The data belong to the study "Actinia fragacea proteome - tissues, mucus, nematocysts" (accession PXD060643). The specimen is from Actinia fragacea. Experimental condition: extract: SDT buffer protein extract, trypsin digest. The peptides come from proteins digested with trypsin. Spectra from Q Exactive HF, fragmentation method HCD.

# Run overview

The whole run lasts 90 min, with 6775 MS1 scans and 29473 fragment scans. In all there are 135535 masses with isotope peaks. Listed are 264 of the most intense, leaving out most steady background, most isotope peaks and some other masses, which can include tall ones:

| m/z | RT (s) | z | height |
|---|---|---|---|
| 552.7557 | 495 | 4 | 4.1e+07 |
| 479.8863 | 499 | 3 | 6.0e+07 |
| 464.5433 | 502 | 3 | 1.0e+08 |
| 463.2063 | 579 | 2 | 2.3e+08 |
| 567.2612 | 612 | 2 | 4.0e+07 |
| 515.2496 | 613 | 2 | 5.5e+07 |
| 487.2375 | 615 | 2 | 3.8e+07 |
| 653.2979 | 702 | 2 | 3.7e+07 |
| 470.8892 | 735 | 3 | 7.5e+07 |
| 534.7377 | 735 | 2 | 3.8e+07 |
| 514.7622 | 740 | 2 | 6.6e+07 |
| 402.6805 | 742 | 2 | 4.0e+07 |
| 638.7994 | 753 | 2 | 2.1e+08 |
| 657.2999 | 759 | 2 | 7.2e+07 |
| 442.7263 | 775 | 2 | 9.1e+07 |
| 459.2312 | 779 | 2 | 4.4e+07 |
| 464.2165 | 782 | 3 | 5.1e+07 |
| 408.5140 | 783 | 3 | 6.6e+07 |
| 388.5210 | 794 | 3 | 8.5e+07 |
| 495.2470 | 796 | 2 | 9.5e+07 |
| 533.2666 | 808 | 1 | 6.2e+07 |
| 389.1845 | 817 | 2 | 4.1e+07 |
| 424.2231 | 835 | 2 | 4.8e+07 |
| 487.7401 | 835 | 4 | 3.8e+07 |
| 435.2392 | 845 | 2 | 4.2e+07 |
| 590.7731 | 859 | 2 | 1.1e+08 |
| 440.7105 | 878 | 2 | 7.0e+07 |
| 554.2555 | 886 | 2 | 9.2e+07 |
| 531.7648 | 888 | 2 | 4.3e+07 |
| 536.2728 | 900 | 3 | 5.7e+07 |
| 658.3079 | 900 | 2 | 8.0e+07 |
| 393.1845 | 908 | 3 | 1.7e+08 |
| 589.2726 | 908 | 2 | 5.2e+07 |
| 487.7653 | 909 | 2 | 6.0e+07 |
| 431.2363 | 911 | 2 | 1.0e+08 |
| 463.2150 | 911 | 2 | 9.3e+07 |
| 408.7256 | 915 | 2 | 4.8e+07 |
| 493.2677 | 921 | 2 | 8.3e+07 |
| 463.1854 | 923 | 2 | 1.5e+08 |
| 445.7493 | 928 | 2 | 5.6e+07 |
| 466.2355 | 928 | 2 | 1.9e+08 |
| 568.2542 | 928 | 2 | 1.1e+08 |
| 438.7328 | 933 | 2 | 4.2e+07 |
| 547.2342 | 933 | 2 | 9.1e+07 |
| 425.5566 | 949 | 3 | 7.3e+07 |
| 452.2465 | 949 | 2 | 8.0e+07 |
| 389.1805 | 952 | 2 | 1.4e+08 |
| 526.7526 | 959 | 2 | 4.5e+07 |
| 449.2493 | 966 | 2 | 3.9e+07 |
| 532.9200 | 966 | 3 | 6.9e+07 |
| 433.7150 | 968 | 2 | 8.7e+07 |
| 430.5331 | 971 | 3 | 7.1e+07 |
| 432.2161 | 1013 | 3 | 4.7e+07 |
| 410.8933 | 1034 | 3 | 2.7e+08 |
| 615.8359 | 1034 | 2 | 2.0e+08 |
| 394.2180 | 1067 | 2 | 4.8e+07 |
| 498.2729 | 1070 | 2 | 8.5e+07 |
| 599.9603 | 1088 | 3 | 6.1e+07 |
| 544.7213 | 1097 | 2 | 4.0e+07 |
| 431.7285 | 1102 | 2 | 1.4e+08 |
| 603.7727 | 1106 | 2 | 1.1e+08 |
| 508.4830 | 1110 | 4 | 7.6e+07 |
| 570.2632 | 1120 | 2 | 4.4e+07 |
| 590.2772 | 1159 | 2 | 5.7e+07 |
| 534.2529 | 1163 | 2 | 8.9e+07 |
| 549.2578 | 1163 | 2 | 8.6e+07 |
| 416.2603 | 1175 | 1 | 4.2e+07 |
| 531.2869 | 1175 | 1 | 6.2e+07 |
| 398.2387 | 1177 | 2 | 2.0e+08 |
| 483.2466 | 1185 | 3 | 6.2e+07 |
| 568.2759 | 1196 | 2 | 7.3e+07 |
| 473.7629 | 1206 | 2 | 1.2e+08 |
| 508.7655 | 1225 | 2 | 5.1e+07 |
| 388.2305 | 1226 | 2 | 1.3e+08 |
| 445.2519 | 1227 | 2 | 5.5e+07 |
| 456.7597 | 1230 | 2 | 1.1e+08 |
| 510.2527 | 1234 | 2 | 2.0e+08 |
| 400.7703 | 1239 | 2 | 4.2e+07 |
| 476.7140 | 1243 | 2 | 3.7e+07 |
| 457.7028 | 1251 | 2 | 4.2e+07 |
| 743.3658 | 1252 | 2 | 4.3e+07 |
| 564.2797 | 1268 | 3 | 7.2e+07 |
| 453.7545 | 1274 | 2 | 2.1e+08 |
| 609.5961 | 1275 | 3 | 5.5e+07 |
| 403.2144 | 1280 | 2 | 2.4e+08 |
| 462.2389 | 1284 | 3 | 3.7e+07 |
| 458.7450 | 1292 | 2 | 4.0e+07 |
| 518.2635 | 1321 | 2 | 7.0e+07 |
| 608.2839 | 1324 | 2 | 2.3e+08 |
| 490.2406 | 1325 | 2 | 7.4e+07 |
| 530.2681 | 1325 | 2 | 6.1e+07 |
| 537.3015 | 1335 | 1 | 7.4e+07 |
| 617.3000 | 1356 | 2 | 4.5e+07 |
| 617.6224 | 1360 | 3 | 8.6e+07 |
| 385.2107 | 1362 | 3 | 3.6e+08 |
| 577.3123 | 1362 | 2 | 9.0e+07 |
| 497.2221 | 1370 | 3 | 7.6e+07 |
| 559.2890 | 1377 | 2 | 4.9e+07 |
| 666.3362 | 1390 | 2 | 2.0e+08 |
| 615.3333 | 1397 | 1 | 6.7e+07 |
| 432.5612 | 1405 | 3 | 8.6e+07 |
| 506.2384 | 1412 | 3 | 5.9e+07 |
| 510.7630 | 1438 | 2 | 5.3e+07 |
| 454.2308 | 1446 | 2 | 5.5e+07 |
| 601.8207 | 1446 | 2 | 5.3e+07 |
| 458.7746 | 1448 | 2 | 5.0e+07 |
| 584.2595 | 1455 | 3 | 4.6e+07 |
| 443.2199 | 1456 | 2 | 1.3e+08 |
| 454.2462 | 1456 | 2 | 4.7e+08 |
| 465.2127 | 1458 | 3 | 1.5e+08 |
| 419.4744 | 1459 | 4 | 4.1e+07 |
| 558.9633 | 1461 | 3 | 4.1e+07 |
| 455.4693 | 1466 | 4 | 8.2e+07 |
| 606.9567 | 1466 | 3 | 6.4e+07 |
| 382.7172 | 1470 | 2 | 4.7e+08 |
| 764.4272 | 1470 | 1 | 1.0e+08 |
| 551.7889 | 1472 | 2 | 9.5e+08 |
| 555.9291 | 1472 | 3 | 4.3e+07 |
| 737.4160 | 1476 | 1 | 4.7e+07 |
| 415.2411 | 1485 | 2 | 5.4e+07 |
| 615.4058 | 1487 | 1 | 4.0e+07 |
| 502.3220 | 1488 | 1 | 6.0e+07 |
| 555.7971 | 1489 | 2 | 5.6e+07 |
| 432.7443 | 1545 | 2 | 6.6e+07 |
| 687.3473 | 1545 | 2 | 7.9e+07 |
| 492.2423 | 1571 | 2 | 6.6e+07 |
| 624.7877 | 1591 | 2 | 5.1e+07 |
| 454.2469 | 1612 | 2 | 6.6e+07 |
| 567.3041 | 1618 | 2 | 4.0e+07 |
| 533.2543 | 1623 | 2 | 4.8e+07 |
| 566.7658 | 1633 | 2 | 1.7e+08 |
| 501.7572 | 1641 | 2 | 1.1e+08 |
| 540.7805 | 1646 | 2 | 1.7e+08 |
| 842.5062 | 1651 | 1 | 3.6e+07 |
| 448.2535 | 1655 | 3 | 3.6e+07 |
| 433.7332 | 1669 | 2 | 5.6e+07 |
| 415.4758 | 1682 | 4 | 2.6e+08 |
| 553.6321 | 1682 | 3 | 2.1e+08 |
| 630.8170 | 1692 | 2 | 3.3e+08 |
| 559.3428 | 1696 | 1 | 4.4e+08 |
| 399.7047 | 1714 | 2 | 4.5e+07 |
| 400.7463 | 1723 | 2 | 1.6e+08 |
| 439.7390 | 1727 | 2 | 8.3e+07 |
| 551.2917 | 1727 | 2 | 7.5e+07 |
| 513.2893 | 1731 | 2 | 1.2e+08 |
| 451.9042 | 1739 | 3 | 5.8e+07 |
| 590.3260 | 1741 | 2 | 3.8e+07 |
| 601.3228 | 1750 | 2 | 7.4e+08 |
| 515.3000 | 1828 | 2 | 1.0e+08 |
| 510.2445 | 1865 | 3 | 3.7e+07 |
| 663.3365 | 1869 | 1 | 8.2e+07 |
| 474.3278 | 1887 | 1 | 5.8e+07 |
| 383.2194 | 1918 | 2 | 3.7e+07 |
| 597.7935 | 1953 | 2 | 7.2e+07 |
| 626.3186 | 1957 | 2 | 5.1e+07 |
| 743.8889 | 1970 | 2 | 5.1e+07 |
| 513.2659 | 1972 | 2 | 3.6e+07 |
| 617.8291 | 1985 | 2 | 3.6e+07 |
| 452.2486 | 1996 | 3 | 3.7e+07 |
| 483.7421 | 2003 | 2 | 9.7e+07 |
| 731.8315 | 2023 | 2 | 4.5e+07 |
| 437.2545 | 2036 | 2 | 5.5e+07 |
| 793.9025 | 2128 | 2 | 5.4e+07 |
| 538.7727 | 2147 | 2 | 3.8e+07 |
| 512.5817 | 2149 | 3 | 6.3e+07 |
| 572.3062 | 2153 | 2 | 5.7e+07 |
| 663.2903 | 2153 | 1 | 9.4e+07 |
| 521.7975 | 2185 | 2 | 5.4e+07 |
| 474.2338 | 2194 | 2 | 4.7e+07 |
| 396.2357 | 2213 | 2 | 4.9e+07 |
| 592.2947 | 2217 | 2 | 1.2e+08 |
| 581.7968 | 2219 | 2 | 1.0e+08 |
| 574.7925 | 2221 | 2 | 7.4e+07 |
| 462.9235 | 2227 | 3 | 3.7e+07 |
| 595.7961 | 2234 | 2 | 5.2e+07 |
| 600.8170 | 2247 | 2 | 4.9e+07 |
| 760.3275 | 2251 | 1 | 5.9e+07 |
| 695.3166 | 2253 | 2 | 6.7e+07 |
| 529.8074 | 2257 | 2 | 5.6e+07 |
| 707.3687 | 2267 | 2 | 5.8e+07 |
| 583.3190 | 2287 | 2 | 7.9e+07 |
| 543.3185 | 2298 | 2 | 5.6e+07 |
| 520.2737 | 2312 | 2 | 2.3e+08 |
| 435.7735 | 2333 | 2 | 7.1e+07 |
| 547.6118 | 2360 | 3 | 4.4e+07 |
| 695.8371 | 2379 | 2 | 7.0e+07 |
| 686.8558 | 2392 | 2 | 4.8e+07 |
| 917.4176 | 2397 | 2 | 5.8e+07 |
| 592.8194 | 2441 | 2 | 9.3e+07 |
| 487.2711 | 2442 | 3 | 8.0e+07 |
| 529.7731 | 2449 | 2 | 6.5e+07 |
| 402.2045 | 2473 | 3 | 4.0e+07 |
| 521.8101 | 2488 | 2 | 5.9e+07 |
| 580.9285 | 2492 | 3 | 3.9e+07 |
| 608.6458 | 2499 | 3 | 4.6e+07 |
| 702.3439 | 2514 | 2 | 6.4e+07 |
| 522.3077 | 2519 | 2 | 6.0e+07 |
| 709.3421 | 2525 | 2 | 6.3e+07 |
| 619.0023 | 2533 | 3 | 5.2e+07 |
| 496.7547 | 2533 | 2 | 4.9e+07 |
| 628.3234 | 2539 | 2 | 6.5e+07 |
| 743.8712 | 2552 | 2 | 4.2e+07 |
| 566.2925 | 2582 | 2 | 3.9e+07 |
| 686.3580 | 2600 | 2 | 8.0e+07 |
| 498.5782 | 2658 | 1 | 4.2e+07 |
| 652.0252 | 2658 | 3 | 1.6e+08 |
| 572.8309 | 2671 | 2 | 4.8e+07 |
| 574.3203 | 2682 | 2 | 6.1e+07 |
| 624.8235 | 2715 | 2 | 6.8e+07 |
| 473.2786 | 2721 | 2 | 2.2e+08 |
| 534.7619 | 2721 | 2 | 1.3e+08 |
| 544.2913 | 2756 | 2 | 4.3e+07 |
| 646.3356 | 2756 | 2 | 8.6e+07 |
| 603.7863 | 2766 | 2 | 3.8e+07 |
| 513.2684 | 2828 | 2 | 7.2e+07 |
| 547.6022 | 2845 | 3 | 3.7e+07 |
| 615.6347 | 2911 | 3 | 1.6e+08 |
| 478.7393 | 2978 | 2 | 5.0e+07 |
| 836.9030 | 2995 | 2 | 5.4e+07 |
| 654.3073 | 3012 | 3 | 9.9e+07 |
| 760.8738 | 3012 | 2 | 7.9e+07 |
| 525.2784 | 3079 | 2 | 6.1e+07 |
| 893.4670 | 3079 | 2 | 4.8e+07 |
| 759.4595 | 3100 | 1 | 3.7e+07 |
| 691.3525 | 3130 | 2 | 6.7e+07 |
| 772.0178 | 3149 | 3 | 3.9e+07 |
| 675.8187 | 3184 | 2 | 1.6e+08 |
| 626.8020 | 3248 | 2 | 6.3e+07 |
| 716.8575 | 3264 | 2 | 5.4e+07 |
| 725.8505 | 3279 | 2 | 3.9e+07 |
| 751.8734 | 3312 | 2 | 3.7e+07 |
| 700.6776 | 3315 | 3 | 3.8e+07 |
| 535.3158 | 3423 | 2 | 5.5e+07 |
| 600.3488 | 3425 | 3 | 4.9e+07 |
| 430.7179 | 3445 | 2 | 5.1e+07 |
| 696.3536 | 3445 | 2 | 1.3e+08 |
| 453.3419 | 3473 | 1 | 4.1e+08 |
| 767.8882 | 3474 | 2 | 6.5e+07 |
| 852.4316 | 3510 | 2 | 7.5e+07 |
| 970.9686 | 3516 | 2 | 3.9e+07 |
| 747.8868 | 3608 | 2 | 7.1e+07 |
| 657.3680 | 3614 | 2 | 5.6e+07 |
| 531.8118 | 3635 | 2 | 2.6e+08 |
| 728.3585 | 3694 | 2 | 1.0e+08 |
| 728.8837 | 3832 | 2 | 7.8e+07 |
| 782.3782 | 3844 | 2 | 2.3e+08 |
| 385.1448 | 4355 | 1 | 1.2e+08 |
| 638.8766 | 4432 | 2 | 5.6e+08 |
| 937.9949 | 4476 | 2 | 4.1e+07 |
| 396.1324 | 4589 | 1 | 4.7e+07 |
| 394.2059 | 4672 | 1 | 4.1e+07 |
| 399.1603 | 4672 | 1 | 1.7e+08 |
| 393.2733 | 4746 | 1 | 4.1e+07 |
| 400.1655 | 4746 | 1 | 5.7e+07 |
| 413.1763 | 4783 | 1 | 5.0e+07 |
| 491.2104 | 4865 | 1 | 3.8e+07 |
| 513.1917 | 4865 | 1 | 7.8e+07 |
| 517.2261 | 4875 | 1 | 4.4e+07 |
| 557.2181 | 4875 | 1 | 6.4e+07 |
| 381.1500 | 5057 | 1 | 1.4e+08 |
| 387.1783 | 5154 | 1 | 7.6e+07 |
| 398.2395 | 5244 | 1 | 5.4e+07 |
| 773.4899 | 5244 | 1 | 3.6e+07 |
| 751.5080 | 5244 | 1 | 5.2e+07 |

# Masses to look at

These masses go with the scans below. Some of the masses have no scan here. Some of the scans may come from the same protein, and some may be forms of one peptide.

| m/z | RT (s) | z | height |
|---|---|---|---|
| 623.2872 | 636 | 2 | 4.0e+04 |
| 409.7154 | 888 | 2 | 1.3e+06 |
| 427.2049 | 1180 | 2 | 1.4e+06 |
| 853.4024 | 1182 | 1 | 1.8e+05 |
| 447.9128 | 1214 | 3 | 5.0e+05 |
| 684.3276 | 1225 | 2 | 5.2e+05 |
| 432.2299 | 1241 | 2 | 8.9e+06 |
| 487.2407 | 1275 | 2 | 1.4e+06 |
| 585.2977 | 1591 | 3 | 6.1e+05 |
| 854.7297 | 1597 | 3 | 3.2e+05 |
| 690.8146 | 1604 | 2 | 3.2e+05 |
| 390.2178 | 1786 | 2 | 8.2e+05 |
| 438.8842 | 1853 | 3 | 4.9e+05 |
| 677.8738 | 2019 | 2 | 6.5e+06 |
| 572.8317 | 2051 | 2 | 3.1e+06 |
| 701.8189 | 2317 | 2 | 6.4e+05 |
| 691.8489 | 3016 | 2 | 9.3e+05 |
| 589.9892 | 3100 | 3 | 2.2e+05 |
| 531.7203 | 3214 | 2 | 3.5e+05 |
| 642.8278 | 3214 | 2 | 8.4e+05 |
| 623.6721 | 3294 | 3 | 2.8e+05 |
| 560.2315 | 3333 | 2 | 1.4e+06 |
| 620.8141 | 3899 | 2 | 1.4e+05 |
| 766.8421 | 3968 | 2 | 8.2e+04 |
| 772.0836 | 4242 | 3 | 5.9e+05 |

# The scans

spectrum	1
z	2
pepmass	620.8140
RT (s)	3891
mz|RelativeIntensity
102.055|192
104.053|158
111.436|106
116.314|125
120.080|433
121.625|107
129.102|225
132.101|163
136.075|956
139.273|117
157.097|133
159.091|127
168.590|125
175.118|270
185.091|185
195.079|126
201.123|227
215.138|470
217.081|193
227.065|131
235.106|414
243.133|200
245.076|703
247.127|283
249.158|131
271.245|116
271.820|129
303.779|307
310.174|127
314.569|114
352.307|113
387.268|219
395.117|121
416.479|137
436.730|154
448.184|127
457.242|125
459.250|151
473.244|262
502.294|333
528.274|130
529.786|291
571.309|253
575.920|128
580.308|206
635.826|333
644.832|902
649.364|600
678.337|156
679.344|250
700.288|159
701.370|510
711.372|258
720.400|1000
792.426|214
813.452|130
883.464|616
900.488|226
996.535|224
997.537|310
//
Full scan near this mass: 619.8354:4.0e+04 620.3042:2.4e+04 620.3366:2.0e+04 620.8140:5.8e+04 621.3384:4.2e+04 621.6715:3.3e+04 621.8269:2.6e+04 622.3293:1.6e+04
Best candidate: EDLYAFDVLR (0.99)
From: Asparagine synthetase [glutamine-hydrolyzing] (LOC116301825, A0A6P8IIX7, Actinia tenebrosa)
Marked peaks: y6 (720.400) | imm Y (136.075) | b2 (245.076) | y7 (883.464) | y5 (649.364) | imm F (120.080) | y4 (502.294) | y1 (175.118) | y3 (387.268) | a2 (217.081) | a1 (102.055) | b2-H2O (227.065)

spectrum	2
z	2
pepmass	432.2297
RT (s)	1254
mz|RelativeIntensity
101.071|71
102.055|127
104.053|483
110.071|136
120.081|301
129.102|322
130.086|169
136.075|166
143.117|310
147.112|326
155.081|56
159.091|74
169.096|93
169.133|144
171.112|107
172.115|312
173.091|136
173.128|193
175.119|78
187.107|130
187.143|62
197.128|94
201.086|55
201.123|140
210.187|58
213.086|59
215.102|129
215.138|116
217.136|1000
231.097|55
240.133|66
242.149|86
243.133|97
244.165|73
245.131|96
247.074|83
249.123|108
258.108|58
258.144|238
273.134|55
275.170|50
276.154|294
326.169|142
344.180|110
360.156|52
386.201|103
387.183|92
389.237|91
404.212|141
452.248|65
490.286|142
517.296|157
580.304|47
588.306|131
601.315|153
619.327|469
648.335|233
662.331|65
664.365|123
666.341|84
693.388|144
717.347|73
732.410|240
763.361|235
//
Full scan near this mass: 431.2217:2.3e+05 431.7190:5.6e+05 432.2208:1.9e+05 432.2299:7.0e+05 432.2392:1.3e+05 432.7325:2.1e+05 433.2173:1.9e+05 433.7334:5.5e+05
Best candidate: MIETIEK (0.99)
From: ATP synthase F1 subunit epsilon (LOC116298165, A0A6P8I3I4, Actinia tenebrosa)
Marked peaks: a2 (217.136) | imm M (104.053) | y5 (619.327) | y1 (147.112) | y1-H2O (129.102) | y2 (276.154) | y6 (732.410) | y2-H2O (258.144) | y1-NH3 (130.086) | y5-H2O (601.315) | internal IET-H2O (326.169) | y4 (490.286) | b5 (588.306) | imm E (102.055) | internal IET (344.180) | b2 (245.131) | y3 (389.237) | b6 (717.347)

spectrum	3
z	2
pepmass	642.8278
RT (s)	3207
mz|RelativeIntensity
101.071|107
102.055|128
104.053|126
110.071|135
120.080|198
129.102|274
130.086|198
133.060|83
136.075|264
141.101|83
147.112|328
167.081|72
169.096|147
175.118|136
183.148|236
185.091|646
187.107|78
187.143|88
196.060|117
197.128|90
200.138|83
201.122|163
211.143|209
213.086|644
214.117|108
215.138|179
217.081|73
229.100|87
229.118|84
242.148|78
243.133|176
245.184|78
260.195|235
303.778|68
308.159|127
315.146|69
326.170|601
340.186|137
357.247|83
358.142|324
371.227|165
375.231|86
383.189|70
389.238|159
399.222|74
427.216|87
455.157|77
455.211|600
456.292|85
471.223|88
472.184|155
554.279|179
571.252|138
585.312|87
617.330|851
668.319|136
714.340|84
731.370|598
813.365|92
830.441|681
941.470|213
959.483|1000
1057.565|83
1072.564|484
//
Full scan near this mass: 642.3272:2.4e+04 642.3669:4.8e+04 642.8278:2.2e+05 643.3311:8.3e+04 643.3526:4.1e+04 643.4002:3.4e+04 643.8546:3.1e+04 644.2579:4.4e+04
Best candidate: DPLEVNPMEIK (0.99)
From: Uncharacterized protein LOC116301762 (LOC116301762, A0A6P8IJX0, Actinia tenebrosa)
Marked peaks: y8 (959.483) | y5 (617.330) | y7 (830.441) | a2 (185.091) | b2 (213.086) | b3 (326.170) | b4 (455.211) | y6 (731.370) | y9 (1072.564) | y1 (147.112) | internal PME (358.142) | y1-H2O (129.102) | internal PL-CO (183.148) | y2 (260.195) | y8-H2O (941.470) | internal PL (211.143) | y1-NH3 (130.086) | b5 (554.279) | internal LE-CO (215.138) | internal LE (243.133) | y3-H2O (371.227) | internal EV-CO (201.122) | y3 (389.238) | internal NPME (472.184) | internal PLE (340.186) | b6 (668.319) | imm E (102.055) | b3-H2O (308.159) | imm M (104.053) | internal VN (214.117) | internal PMEI (471.223) | y10^2 (585.312) | a4 (427.216) | internal PM (229.100) | y6-NH3 (714.340) | internal EV (229.118)

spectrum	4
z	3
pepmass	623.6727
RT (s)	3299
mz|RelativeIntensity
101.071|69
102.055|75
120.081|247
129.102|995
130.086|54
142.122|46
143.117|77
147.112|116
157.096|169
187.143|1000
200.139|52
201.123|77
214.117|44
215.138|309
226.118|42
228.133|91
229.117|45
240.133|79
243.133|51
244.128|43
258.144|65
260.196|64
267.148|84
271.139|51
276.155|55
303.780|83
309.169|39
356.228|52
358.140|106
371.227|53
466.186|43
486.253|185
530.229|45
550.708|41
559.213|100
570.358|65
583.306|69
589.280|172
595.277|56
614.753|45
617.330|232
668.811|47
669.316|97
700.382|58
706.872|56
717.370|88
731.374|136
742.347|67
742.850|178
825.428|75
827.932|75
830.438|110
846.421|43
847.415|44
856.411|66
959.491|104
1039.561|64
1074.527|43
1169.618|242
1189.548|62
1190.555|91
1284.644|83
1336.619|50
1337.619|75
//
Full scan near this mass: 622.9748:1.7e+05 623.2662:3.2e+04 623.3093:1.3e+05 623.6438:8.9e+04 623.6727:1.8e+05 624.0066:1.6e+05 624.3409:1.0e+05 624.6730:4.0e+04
Compared with scan 3, this peptide measures about 584.36 Da heavier. Recurring here: scan 3's y1, y2, y5, y6, y7 and y8. Shifted by that mass: scan 3's b4 to 1039.561 (b9 here).
Best candidate: TILEKDPLEVNPMEIK (0.99)
From: Uncharacterized protein LOC116301762 (LOC116301762, A0A6P8IJX0, Actinia tenebrosa)
Marked peaks: a2 (187.143) | y1-H2O (129.102) | b2 (215.138) | y10 (1169.618) | y5 (617.330) | internal LEKD (486.253) | y6 (731.374) | y1 (147.112) | y7 (830.438) | internal PME (358.140) | y8 (959.491) | y11 (1284.644) | imm E (102.055) | y14^2 (827.932) | y2 (260.196) | b9 (1039.561) | b6 (700.382) | y12^2 (706.872) | y1-NH3 (130.086) | y3-H2O (371.227) | y5^2 (309.169)

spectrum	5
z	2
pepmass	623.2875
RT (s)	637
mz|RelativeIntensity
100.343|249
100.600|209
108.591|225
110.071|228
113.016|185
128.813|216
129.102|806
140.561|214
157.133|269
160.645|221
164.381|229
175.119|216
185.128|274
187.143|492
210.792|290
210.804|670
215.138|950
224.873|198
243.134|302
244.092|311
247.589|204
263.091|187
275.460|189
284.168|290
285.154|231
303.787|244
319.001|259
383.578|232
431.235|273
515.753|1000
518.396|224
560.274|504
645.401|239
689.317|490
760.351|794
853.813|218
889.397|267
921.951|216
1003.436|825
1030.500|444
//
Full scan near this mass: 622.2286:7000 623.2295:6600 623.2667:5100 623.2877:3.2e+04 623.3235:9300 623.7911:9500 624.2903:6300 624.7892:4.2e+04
Best candidate: LENEAEEQQR (0.99)
From: High mobility group protein 20A-like isoform X1 (LOC116308220, A0A6P8J391, Actinia tenebrosa)
Marked peaks: a2 (215.138) | y8 (1003.436) | y6 (760.351) | y4 (560.274) | y5 (689.317) | b2 (243.134) | y3 (431.235) | y7 (889.397) | y1 (175.119)

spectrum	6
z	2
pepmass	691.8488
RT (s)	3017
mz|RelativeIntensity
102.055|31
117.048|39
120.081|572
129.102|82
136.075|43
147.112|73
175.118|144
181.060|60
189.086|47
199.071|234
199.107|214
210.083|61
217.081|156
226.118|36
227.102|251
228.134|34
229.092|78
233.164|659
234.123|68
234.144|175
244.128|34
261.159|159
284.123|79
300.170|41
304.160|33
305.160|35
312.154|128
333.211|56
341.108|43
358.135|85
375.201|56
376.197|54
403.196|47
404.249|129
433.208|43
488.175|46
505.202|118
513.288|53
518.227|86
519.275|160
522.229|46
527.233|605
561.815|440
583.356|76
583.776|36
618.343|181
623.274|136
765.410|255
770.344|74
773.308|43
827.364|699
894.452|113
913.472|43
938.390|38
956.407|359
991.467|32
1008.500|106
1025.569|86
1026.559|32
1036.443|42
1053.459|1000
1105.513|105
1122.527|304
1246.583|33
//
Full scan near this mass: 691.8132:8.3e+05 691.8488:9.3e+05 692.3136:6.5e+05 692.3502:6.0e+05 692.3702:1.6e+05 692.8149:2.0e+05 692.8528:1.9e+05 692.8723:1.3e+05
Best candidate: FINNEFVDAVSK (0.99)
From: Retinal dehydrogenase 1-like (LOC116289168, A0A6P8HH62, Actinia tenebrosa)
Marked peaks: a2 (233.164) | imm F (120.081) | y10 (1122.527) | y7 (765.410) | y6 (618.343) | y2 (234.144) | y5 (519.275) | b2 (261.159) | y4 (404.249) | internal NNEF (505.202) | y8 (894.452) | y9 (1008.500) | y10-NH3 (1105.513) | internal NNE (358.135) | y1-H2O (129.102) | y1 (147.112) | y3 (333.211) | b3 (375.201) | internal FVDA (433.208) | y9-NH3 (991.467) | imm E (102.055)

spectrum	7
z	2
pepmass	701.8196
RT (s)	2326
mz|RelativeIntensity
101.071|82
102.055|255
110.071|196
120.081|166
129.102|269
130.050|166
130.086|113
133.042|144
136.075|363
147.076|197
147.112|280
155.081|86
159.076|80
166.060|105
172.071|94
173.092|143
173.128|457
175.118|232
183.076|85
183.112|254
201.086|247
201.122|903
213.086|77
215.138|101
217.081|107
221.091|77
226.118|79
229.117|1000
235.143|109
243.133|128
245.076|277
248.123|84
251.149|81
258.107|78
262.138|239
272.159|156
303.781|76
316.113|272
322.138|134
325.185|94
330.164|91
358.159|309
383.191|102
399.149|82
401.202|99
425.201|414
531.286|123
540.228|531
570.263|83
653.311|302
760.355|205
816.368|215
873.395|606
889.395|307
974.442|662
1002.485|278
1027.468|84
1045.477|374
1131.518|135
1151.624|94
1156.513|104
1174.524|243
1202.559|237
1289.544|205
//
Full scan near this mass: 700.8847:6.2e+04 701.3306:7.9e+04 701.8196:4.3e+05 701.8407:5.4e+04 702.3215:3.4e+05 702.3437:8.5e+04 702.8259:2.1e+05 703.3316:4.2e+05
Best candidate: LN[+0.9840]EATGYIDYDK (0.99)
From: Serine hydroxymethyltransferase (LOC116295461, A0A6P8HUZ8, Actinia tenebrosa)
Marked peaks: b2 (229.117) | a2 (201.122) | y8 (974.442) | y7 (873.395) | y4 (540.228) | y3 (425.201) | y9 (1045.477) | imm Y (136.075) | b3 (358.159) | y5 (653.311) | y1 (147.112) | internal N[+0.9840]E (245.076) | internal N[+0.9840]EA (316.113) | y1-H2O (129.102) | imm E (102.055) | internal EA (201.086) | y10 (1174.524) | y2 (262.138) | y6 (816.368) | y11 (1289.544) | internal AT (173.092) | internal TGY (322.138) | y1-NH3 (130.086) | internal N[+0.9840]E-CO (217.081) | y10-H2O (1156.513) | a3 (330.164) | internal AT-H2O (155.081) | internal EA-H2O (183.076) | y9-H2O (1027.468) | internal TG (159.076) | internal GY (221.091)

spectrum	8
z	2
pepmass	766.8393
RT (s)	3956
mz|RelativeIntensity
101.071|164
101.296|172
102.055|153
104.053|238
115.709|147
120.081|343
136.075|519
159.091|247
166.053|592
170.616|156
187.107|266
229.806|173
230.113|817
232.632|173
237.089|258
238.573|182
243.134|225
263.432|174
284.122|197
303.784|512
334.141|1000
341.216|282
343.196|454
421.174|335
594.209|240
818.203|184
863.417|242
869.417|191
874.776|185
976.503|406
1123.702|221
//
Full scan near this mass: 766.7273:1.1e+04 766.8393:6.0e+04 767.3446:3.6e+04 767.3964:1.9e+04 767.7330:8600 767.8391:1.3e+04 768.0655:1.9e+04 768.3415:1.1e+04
Best candidate: none found

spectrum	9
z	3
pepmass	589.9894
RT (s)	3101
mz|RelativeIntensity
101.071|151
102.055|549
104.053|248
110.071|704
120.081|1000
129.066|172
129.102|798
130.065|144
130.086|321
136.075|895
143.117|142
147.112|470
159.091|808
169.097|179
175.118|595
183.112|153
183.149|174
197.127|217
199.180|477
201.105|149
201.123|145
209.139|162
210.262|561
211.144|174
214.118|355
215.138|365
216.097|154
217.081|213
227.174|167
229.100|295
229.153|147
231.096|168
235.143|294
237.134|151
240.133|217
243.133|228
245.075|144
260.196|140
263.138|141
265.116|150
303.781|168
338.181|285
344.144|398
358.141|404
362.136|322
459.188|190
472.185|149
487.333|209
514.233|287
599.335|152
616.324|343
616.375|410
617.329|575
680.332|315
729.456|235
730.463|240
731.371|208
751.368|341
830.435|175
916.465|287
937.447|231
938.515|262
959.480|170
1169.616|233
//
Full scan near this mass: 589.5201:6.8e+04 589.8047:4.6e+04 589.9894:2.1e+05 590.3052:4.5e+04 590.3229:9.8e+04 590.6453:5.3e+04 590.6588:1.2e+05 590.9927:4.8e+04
Compared with scan 4, this peptide measures about 101.05 Da lighter. The peaks in common include that scan's y1, y2, y5, y6, y7, y8 and y10. Shifted by that mass: that scan's b6 to 599.335 (b5 here), b9 to 938.515 (b8 here).
Best candidate: ILEKDPLEVNPMEIK (0.99)
From: Uncharacterized protein LOC116301762 (LOC116301762, A0A6P8IJX0, Actinia tenebrosa)
Marked peaks: y1-H2O (129.102) | y5 (617.329) | imm E (102.055) | a2 (199.180) | y1 (147.112) | internal PME (358.141) | b11-NH3^2 (616.324) | y1-NH3 (130.086) | b8 (938.515) | imm M (104.053) | y10 (1169.616) | y6 (731.371) | y7 (830.435) | y8 (959.480) | b2 (227.174) | b5 (599.335) | internal NPME (472.185) | y2 (260.196)

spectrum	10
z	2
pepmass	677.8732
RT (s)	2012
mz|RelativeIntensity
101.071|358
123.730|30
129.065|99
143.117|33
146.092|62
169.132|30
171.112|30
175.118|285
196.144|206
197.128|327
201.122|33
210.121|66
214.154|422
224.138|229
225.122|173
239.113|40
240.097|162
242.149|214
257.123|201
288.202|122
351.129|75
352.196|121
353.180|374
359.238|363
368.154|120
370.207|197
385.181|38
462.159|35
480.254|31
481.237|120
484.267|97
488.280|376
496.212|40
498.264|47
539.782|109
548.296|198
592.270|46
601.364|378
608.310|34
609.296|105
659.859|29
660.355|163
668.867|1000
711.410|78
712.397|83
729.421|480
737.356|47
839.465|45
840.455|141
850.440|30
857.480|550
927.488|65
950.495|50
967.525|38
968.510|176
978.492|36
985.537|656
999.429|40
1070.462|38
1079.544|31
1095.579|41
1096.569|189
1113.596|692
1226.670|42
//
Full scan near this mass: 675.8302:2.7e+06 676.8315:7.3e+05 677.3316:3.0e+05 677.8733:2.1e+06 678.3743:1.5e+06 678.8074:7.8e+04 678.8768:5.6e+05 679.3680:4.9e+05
Best candidate: QLQQQQLEALR (0.99)
From: ATP synthase F1 subunit epsilon (LOC116298165, A0A6P8I3I4, Actinia tenebrosa)
Marked peaks: precursor-H2O^2 (668.867) | y9 (1113.596) | y8 (985.537) | y7 (857.480) | y6 (729.421) | a2 (214.154) | y5 (601.364) | y4 (488.280) | b3-NH3 (353.180) | y3 (359.238) | a1 (101.071) | y1 (175.118) | b2-H2O (224.138) | b2 (242.149) | internal QQ (257.123) | y9-H2O^2 (548.296) | b3 (370.207) | y9-NH3 (1096.569) | y8-NH3 (968.510) | b2-NH3 (225.122) | y7-NH3 (840.455) | y2 (288.202) | b3-H2O (352.196) | b4-NH3 (481.237) | b5-NH3 (609.296) | y8-H2O^2 (484.267) | y6-NH3 (712.397) | y6-H2O (711.410) | b6-NH3 (737.356) | b4 (498.264) | y7-H2O (839.465) | y10 (1226.670) | y9-H2O (1095.579) | y8-H2O (967.525) | internal QQQ (385.181) | b8-H2O (978.492) | b5-H2O (608.310) | b4-H2O (480.254) | b7-NH3 (850.440)

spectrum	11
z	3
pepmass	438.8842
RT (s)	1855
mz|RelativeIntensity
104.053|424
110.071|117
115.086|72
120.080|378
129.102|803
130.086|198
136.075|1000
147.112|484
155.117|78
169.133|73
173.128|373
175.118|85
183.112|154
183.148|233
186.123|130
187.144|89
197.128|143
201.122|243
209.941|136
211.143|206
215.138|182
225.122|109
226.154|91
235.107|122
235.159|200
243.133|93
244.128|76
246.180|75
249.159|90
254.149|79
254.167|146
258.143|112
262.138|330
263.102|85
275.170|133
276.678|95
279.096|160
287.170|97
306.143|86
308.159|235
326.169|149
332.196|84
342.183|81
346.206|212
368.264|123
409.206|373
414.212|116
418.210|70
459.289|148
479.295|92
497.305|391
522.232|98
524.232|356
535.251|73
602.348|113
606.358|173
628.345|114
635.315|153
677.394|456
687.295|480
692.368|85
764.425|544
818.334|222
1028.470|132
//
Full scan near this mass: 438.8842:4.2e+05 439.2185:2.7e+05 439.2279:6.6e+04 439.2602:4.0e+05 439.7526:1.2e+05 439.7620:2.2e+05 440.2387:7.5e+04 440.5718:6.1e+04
Best candidate: TGKPIMYDFDK (0.99)
From: Serine hydroxymethyltransferase (LOC116295461, A0A6P8HUZ8, Actinia tenebrosa)
Marked peaks: imm Y (136.075) | y1-H2O (129.102) | y1 (147.112) | y5 (687.295) | imm M (104.053) | b5 (497.305) | imm F (120.080) | y3 (409.206) | y4 (524.232) | y2 (262.138) | internal PI-CO (183.148) | y6 (818.334) | internal PI (211.143) | y1-NH3 (130.086) | internal YD (279.096) | y8 (1028.470) | internal GK (186.123) | internal DF-CO (235.107) | b6 (628.345) | b3 (287.170) | b5-H2O (479.295) | internal KP (226.154) | b5^2 (249.159) | internal DF (263.102) | internal PIM (342.183) | y2-H2O (244.128)

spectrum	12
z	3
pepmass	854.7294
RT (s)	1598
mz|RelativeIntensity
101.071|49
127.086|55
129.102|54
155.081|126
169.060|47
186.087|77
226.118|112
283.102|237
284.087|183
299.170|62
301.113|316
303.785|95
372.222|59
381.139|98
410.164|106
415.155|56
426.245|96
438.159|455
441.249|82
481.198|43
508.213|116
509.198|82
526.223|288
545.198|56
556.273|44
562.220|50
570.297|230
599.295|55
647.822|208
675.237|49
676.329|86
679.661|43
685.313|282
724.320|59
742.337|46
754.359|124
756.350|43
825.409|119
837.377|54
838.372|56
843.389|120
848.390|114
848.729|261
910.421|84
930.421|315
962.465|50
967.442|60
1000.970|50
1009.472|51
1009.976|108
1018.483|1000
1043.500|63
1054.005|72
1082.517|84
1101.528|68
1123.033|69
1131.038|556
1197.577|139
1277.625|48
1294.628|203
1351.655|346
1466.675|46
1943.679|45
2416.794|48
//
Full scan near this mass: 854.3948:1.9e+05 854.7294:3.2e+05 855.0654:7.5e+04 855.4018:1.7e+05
Best candidate: EGDPGAP[+15.9949]GSMGPK[+14.0157]GPPGISGTDGSPGPR (0.30) or EGDPGAPGSM[+15.9949]GPK[+14.0157]GPPGISGTDGSPGPR (0.10)
From: Collagen alpha chain-like (LOC116301179, A0A6P8IHH8, Actinia tenebrosa), if the peptide is right
Marked peaks (top candidate): y22^2 (1018.483) | y25^2 (1131.038) | b5-H2O (438.159) | y15 (1351.655) | y10 (930.421) | y7 (685.313) | precursor-H2O^3 (848.729) | y6 (570.297) | y14^2 (647.822) | y14 (1294.628) | b3-H2O (284.087) | y13 (1197.577) | internal PG (155.081) | y9 (843.389) | internal PGA (226.118) | y22-NH3^2 (1009.976) | b4-H2O (381.139) | y4 (426.245) | y15^2 (676.329) | y24^2 (1082.517) | b6-H2O (509.198) | y23^2 (1054.005) | y11 (1043.500) | internal PG-CO (127.086) | y13^2 (599.295) | y22-H2O^2 (1009.472) | y14-NH3 (1277.625) | b2-H2O (169.060)

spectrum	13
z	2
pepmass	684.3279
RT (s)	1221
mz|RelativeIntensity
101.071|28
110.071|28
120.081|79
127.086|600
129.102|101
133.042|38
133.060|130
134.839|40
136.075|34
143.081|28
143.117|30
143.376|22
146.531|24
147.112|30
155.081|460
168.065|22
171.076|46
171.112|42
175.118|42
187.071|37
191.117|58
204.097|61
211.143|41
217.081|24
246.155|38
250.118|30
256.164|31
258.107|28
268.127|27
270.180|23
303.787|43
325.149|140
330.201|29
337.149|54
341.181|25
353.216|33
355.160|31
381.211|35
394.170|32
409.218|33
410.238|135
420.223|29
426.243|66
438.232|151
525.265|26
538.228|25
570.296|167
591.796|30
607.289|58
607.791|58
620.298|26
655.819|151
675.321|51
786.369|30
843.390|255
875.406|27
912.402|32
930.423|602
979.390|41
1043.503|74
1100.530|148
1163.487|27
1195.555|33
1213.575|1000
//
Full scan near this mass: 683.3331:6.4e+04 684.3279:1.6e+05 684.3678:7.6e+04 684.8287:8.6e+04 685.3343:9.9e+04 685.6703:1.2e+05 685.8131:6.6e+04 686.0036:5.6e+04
Best candidate: GPP[+15.9949]GISGTDGSPGPR (0.90)
From: Collagen alpha chain-like (LOC116301179, A0A6P8IHH8, Actinia tenebrosa)
Marked peaks: y13 (1213.575) | y10 (930.423) | a2 (127.086) | b2 (155.081) | y9 (843.390) | y6 (570.296) | b5 (438.232) | y14^2 (655.819) | y12 (1100.530) | b4 (325.149) | a5 (410.238) | y11 (1043.503) | y4 (426.243) | y13^2+i (607.791) | y13^2 (607.289) | precursor-H2O^2 (675.321) | internal P[+15.9949]G (171.076) | internal GI (171.112) | y1 (175.118) | internal PP[+15.9949]GI (381.211) | y4-NH3 (409.218) | y13-H2O (1195.555) | b3-H2O (250.118) | internal GI-CO (143.117) | y8 (786.369) | b5-H2O (420.223) | internal P[+15.9949]G-CO (143.081) | b3 (268.127) | b6 (525.265) | internal TD (217.081)

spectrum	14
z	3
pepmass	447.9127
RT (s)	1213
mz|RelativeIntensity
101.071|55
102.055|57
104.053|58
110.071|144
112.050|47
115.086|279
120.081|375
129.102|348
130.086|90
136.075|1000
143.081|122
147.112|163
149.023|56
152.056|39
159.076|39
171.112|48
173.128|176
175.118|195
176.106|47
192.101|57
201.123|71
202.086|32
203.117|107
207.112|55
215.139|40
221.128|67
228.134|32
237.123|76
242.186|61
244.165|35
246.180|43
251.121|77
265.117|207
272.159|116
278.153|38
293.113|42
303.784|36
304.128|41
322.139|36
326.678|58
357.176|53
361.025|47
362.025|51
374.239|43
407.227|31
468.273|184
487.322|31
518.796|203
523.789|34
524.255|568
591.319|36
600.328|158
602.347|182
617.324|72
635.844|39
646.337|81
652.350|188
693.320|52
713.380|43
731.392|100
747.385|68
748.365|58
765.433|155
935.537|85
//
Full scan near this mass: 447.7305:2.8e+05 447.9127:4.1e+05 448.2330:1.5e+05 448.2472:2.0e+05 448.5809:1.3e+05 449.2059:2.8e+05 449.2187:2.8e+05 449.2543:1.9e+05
Best candidate: AAYTGLLKPHDR (0.99)
From: Serine hydroxymethyltransferase (LOC116295461, A0A6P8HUZ8, Actinia tenebrosa)
Marked peaks: imm Y (136.075) | y4 (524.255) | a2 (115.086) | internal YT (265.117) | y9^2 (518.796) | y1 (175.118) | y5 (652.350) | y8^2 (468.273) | y10^2 (600.328) | y6 (765.433) | imm H (110.071) | b2 (143.081) | internal TGL (272.159) | y8 (935.537) | internal YT-CO (237.123) | internal LK (242.186) | y5^2 (326.678) | internal GL (171.112) | internal YTG-H2O (304.128) | internal TG (159.076) | y11^2 (635.844) | internal YTG (322.139) | y10-H2O^2 (591.319)

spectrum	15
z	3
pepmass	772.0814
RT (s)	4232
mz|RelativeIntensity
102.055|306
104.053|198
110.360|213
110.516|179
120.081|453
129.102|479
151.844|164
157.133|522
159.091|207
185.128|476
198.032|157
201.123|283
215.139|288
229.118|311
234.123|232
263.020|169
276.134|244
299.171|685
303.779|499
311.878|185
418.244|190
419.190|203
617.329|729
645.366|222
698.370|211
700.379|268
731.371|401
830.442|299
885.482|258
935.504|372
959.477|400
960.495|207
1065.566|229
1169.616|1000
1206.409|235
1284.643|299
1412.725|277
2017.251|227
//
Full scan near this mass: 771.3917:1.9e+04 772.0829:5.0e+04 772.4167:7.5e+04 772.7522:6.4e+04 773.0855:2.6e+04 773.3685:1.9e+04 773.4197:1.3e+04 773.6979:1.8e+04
Against scan 4, this peptide measures about 445.23 Da heavier. The peaks in common include that scan's y5, y6, y7, y8, y10 and y11.
Best candidate: LANFTILEKDPLEVNPMEIK (0.90)
From: Uncharacterized protein LOC116301762 (LOC116301762, A0A6P8IJX0, Actinia tenebrosa)
Marked peaks: y10 (1169.616) | y5 (617.329) | b3 (299.171) | a2 (157.133) | y1-H2O (129.102) | b2 (185.128) | imm F (120.081) | y6 (731.371) | y8 (959.477) | internal EV (229.118) | imm E (102.055) | y7 (830.442) | y11 (1284.643) | internal TI (215.139) | internal EV-CO (201.123) | y12 (1412.725) | b8-NH3 (885.482) | y18^2 (1065.566) | y12-NH3^2 (698.370) | imm M (104.053)

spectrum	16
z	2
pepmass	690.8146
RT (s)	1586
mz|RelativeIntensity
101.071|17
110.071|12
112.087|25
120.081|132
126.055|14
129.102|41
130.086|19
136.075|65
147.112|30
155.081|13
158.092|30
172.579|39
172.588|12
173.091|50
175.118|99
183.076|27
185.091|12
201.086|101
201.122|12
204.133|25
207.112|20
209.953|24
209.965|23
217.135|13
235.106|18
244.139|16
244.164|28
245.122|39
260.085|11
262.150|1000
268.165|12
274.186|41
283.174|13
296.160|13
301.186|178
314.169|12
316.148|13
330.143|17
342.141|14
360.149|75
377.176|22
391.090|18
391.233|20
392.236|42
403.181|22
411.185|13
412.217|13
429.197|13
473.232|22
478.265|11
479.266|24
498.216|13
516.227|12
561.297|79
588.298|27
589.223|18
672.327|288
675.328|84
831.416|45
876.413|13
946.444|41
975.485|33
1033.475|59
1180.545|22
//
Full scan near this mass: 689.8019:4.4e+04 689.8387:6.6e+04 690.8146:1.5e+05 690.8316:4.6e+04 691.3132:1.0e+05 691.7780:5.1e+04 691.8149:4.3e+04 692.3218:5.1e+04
Best candidate: EAFSDGVSGTEPGK (0.99)
From: Asparagine synthetase [glutamine-hydrolyzing] (LOC116301825, A0A6P8IIX7, Actinia tenebrosa)
Marked peaks: y3 (301.186) | imm F (120.081) | b2 (201.086) | y7 (675.328) | y11 (1033.475) | a2 (173.091) | y9 (831.416) | y1-H2O (129.102) | y10 (946.444) | y1 (147.112) | y6 (588.298) | b2-H2O (183.076) | y2 (204.133) | y12 (1180.545) | y1-NH3 (130.086) | b6-H2O (589.223) | b3-H2O (330.143) | y4-H2O (412.217) | y3-H2O (283.174) | internal SDG (260.085)

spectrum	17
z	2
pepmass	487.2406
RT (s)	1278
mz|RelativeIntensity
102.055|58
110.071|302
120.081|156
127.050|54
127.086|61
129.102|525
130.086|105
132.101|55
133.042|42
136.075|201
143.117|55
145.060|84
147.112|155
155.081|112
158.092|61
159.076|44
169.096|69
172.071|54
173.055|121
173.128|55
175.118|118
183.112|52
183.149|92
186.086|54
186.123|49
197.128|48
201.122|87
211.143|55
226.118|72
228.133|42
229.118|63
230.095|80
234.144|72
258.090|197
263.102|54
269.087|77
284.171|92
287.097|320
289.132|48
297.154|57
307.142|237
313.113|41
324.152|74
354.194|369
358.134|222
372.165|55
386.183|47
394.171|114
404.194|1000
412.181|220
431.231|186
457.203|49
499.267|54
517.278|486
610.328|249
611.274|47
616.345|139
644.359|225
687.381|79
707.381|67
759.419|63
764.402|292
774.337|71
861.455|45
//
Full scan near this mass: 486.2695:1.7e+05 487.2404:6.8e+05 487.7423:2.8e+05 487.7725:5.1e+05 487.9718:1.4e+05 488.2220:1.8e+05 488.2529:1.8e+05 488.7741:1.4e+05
Best candidate: DGNAVLPC[+57.0215]K (0.99)
From: Uncharacterized protein LOC116302490 isoform X2 (LOC116302490, A0A6P8IM15, Actinia tenebrosa)
Marked peaks: y3 (404.194) | y1-H2O (129.102) | y4 (517.278) | b3 (287.097) | y2 (307.142) | b4 (358.134) | y1 (147.112) | y5 (616.345) | b2 (173.055) | y1-NH3 (130.086) | a2 (145.060) | y6 (687.381) | b3-H2O (269.087) | y4-H2O (499.267) | b5 (457.203) | y2-H2O (289.132) | y3-H2O (386.183) | imm C(cam) (133.042)

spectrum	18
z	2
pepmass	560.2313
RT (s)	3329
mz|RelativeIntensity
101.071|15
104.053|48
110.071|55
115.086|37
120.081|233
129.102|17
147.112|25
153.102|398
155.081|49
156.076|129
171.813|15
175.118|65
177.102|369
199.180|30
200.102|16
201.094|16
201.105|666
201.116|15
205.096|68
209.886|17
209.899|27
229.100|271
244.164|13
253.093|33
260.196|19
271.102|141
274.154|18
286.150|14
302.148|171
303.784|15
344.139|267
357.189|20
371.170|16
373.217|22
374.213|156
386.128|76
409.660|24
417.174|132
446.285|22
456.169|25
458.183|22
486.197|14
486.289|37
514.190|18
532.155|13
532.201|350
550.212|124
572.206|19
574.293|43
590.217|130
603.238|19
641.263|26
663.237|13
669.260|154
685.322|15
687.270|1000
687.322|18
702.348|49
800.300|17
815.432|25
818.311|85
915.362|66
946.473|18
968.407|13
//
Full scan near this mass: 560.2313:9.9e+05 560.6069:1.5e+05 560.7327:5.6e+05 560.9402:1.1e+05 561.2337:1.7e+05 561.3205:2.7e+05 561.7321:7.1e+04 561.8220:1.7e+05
Best candidate: GFPMPGFDDH (0.99)
From: Serine hydroxymethyltransferase (LOC116295461, A0A6P8HUZ8, Actinia tenebrosa)
Marked peaks: y6 (687.270) | internal PM-CO (201.105) | a2 (177.102) | internal PGFDD (532.201) | internal PM (229.100) | y6^2 (344.139) | imm F (120.081) | b3 (302.148) | y6-H2O (669.260) | y2 (271.102) | internal PGFD (417.174) | y5 (590.217) | y1 (156.076) | y7 (818.311) | y3 (386.128) | b2 (205.096) | y8 (915.362) | imm H (110.071) | internal PG (155.081) | imm M (104.053) | y2-H2O (253.093) | y7^2 (409.660) | y8^2 (458.183) | y5-H2O (572.206) | a3 (274.154) | y7-H2O (800.300)

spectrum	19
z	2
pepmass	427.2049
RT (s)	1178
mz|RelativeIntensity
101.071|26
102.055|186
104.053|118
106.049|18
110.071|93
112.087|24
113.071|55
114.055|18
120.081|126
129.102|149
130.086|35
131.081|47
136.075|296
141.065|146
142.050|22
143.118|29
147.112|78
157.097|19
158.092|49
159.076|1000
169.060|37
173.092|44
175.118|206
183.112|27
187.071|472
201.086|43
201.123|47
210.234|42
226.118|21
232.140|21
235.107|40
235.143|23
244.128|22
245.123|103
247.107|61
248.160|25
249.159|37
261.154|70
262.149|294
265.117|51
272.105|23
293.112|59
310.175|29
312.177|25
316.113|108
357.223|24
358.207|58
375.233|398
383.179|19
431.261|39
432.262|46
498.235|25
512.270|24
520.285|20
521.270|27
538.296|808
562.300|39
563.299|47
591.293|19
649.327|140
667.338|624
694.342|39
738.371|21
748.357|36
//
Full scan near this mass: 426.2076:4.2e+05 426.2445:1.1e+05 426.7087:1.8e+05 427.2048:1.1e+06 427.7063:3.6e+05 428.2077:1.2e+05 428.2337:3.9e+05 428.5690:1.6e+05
Best candidate: DAEYLSR (0.99)
From: Retinal dehydrogenase 1-like (LOC116289168, A0A6P8HH62, Actinia tenebrosa)
Marked peaks: a2 (159.076) | y4 (538.296) | y5 (667.338) | b2 (187.071) | y3 (375.233) | imm Y (136.075) | y2 (262.149) | y1 (175.118) | imm E (102.055) | y5-H2O (649.327) | b3 (316.113) | y2-NH3 (245.123) | internal EY (293.112) | y3-NH3 (358.207) | internal EY-CO (265.117) | y1-NH3 (158.092) | internal LS (201.123) | internal AE-CO (173.092) | internal AE (201.086) | b2-H2O (169.060) | internal LS-H2O (183.112) | y4-NH3 (521.270) | imm R-NH3 (112.087) | y3-H2O (357.223) | y6 (738.371) | y4-H2O (520.285)

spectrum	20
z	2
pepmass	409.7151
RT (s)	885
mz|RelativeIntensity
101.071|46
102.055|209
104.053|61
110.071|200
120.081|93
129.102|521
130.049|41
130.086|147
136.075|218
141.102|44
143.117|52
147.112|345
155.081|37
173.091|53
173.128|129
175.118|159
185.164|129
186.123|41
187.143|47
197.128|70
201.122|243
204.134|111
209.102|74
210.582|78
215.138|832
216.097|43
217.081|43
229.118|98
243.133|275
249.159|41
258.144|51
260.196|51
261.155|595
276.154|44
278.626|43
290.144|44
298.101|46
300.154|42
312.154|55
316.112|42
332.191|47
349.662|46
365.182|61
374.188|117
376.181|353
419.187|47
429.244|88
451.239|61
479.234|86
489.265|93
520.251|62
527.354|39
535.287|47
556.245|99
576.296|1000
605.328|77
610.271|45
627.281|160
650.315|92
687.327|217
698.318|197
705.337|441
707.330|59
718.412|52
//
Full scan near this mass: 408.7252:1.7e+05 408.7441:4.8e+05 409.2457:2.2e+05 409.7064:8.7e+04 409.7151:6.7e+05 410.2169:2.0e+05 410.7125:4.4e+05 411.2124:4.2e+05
Best candidate: LESLDGGK (0.99)
From: Retinal dehydrogenase 1-like (LOC116289168, A0A6P8HH62, Actinia tenebrosa)
Marked peaks: y6 (576.296) | a2 (215.138) | y3 (261.155) | y1-H2O (129.102) | y7 (705.337) | y4 (376.181) | y1 (147.112) | b2 (243.133) | internal SL (201.122) | y7-H2O (687.327) | imm E (102.055) | y1-NH3 (130.086) | internal SL-CO (173.128) | y2 (204.134) | internal LD (229.118) | y5 (489.265) | b3-H2O (312.154) | internal ES (217.081) | y2-H2O (186.123)

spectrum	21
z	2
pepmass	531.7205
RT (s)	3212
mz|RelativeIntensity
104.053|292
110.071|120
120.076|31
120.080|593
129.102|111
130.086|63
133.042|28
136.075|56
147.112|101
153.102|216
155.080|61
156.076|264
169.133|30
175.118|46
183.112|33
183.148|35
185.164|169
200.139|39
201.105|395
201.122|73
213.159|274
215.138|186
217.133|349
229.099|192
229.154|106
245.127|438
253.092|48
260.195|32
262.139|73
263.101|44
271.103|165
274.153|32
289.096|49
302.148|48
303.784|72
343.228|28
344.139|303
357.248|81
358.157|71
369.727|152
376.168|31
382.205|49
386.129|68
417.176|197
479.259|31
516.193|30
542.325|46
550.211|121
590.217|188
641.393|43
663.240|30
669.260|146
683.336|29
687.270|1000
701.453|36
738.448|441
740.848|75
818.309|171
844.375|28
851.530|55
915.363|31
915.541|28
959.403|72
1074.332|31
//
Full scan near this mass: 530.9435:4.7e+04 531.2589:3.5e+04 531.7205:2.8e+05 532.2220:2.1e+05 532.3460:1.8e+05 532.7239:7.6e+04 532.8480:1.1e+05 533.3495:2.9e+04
Relative to scan 18, the neutral mass is about 57.02 Da lighter. Shared peaks include that scan's y1, y2, y3, y5, y6, y6^2, y7 and y8. Shifted by that mass: that scan's b3 to 245.127 (b2 here).
Best candidate: FPMPGFDDH (0.99)
From: Serine hydroxymethyltransferase (LOC116295461, A0A6P8HUZ8, Actinia tenebrosa)
Marked peaks: y6 (687.270) | imm F (120.080) | b2 (245.127) | internal PM-CO (201.105) | a2 (217.133) | y6^2 (344.139) | imm M (104.053) | y1 (156.076) | internal PGFD (417.176) | internal PM (229.099) | y5 (590.217) | y7 (818.309) | y2 (271.103) | y6-H2O (669.260) | imm H (110.071) | b3-H2O (358.157) | y3 (386.129) | internal PG (155.080) | y2-H2O (253.092) | internal PGF (302.148) | internal FD (263.101) | b3 (376.168) | y8 (915.363)

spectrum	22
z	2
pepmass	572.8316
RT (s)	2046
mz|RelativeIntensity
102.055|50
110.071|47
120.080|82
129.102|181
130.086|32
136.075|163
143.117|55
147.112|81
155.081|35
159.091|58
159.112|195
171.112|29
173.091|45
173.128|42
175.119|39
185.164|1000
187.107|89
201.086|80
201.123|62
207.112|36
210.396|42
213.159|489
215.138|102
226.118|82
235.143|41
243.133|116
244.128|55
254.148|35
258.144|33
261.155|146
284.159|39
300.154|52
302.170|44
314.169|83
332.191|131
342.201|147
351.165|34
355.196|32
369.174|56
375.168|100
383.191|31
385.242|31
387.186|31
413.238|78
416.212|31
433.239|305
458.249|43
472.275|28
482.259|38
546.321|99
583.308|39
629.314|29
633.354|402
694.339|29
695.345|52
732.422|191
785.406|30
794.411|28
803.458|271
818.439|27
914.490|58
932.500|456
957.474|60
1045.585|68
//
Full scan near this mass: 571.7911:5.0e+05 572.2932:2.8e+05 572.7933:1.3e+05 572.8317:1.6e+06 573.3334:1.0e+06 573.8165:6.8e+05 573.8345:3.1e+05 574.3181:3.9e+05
Best candidate: VLEAVSITANK (0.99)
From: Serine hydroxymethyltransferase (LOC116295461, A0A6P8HUZ8, Actinia tenebrosa)
Marked peaks: a2 (185.164) | b2 (213.159) | y9 (932.500) | y6 (633.354) | y4 (433.239) | y8 (803.458) | internal VS-CO (159.112) | y7 (732.422) | y1-H2O (129.102) | b3 (342.201) | y2 (261.155) | y3 (332.191) | internal LE (243.133) | internal IT (215.138) | y5 (546.321) | internal VS (187.107) | internal LEA (314.169) | y1 (147.112) | internal EA (201.086) | b4 (413.238) | y10 (1045.585) | internal SI (201.123) | y9-H2O (914.490) | internal AV-CO (143.117) | y2-NH3 (244.128) | internal EAV (300.154) | imm E (102.055) | internal TA (173.091) | internal SIT (302.170) | internal SI-CO (173.128) | internal SIT-H2O (284.159) | internal TA-H2O (155.081) | internal AVS (258.144) | y1-NH3 (130.086) | a4 (385.242) | internal EAVS (387.186) | y4-NH3 (416.212) | internal AV (171.112)

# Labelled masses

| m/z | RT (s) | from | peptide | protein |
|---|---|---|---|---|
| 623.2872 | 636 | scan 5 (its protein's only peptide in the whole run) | LENEAEEQQR | High mobility group protein 20A-like isoform X1 (A0A6P8J391) (rests on one peptide) |
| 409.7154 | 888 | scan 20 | LESLDGGK | Retinal dehydrogenase 1-like (A0A6P8HH62) |
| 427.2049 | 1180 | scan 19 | DAEYLSR | Retinal dehydrogenase 1-like (A0A6P8HH62) |
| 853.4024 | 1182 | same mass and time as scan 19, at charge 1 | DAEYLSR | Retinal dehydrogenase 1-like (A0A6P8HH62) |
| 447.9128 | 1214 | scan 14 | AAYTGLLKPHDR | Serine hydroxymethyltransferase (A0A6P8HUZ8) |
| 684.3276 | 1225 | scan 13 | GPP[+15.9949]GISGTDGSPGPR | Collagen alpha chain-like (A0A6P8IHH8) |
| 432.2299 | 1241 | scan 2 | MIETIEK | ATP synthase F1 subunit epsilon (A0A6P8I3I4) |
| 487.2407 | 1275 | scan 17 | DGNAVLPC[+57.0215]K | Uncharacterized protein LOC116302490 isoform X2 (A0A6P8IM15) |
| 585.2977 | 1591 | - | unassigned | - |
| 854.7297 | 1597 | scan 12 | EGDPGAP[+15.9949]GSMGPK[+14.0157]GPPGISGTDGSPGPR (only a guess) | Collagen alpha chain-like (A0A6P8IHH8), if the peptide is right |
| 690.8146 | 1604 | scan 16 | EAFSDGVSGTEPGK | Asparagine synthetase [glutamine-hydrolyzing] (A0A6P8IIX7) |
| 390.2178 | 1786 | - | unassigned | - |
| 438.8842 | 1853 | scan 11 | TGKPIMYDFDK | Serine hydroxymethyltransferase (A0A6P8HUZ8) |
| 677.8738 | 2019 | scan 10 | QLQQQQLEALR | ATP synthase F1 subunit epsilon (A0A6P8I3I4) |
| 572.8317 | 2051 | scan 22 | VLEAVSITANK | Serine hydroxymethyltransferase (A0A6P8HUZ8) |
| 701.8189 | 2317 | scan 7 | LN[+0.9840]EATGYIDYDK | Serine hydroxymethyltransferase (A0A6P8HUZ8) |
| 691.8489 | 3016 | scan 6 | FINNEFVDAVSK | Retinal dehydrogenase 1-like (A0A6P8HH62) |
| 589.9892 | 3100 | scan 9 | ILEKDPLEVNPMEIK | Uncharacterized protein LOC116301762 (A0A6P8IJX0) |
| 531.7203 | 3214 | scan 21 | FPMPGFDDH | Serine hydroxymethyltransferase (A0A6P8HUZ8) |
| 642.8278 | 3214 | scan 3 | DPLEVNPMEIK | Uncharacterized protein LOC116301762 (A0A6P8IJX0) |
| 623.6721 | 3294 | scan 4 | TILEKDPLEVNPMEIK | Uncharacterized protein LOC116301762 (A0A6P8IJX0) |
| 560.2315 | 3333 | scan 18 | GFPMPGFDDH | Serine hydroxymethyltransferase (A0A6P8HUZ8) |
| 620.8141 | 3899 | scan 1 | EDLYAFDVLR | Asparagine synthetase [glutamine-hydrolyzing] (A0A6P8IIX7) |
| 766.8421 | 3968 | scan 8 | unassigned | - |
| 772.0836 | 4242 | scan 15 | LANFTILEKDPLEVNPMEIK | Uncharacterized protein LOC116301762 (A0A6P8IJX0) |

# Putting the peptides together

- Scans 1 and 16: 2 peptides of Asparagine synthetase [glutamine-hydrolyzing] (LOC116301825, A0A6P8IIX7, Actinia tenebrosa). These scans cover residues 393-402 and 466-479 of its 556 residues.
- Scans 2 and 10: 2 peptides of ATP synthase F1 subunit epsilon (LOC116298165, A0A6P8I3I4, Actinia tenebrosa). These scans cover residues 71-81 and 87-93 of its 129 residues.
- Scans 3, 4, 9 and 15: 4 peptides of Uncharacterized protein LOC116301762 (LOC116301762, A0A6P8IJX0, Actinia tenebrosa). These scans cover residues 520-539 of its 557 residues.
- Scans 6, 19 and 20: 3 peptides of Retinal dehydrogenase 1-like (LOC116289168, A0A6P8HH62, Actinia tenebrosa). These scans cover residues 12-23 and 87-101 of its 488 residues.
- Scans 7, 11, 14, 18, 21 and 22: 6 peptides of Serine hydroxymethyltransferase (LOC116295461, A0A6P8HUZ8, Actinia tenebrosa). These scans cover residues 139-150, 187-198, 293-303, 389-399 and 486-495 of its 495 residues.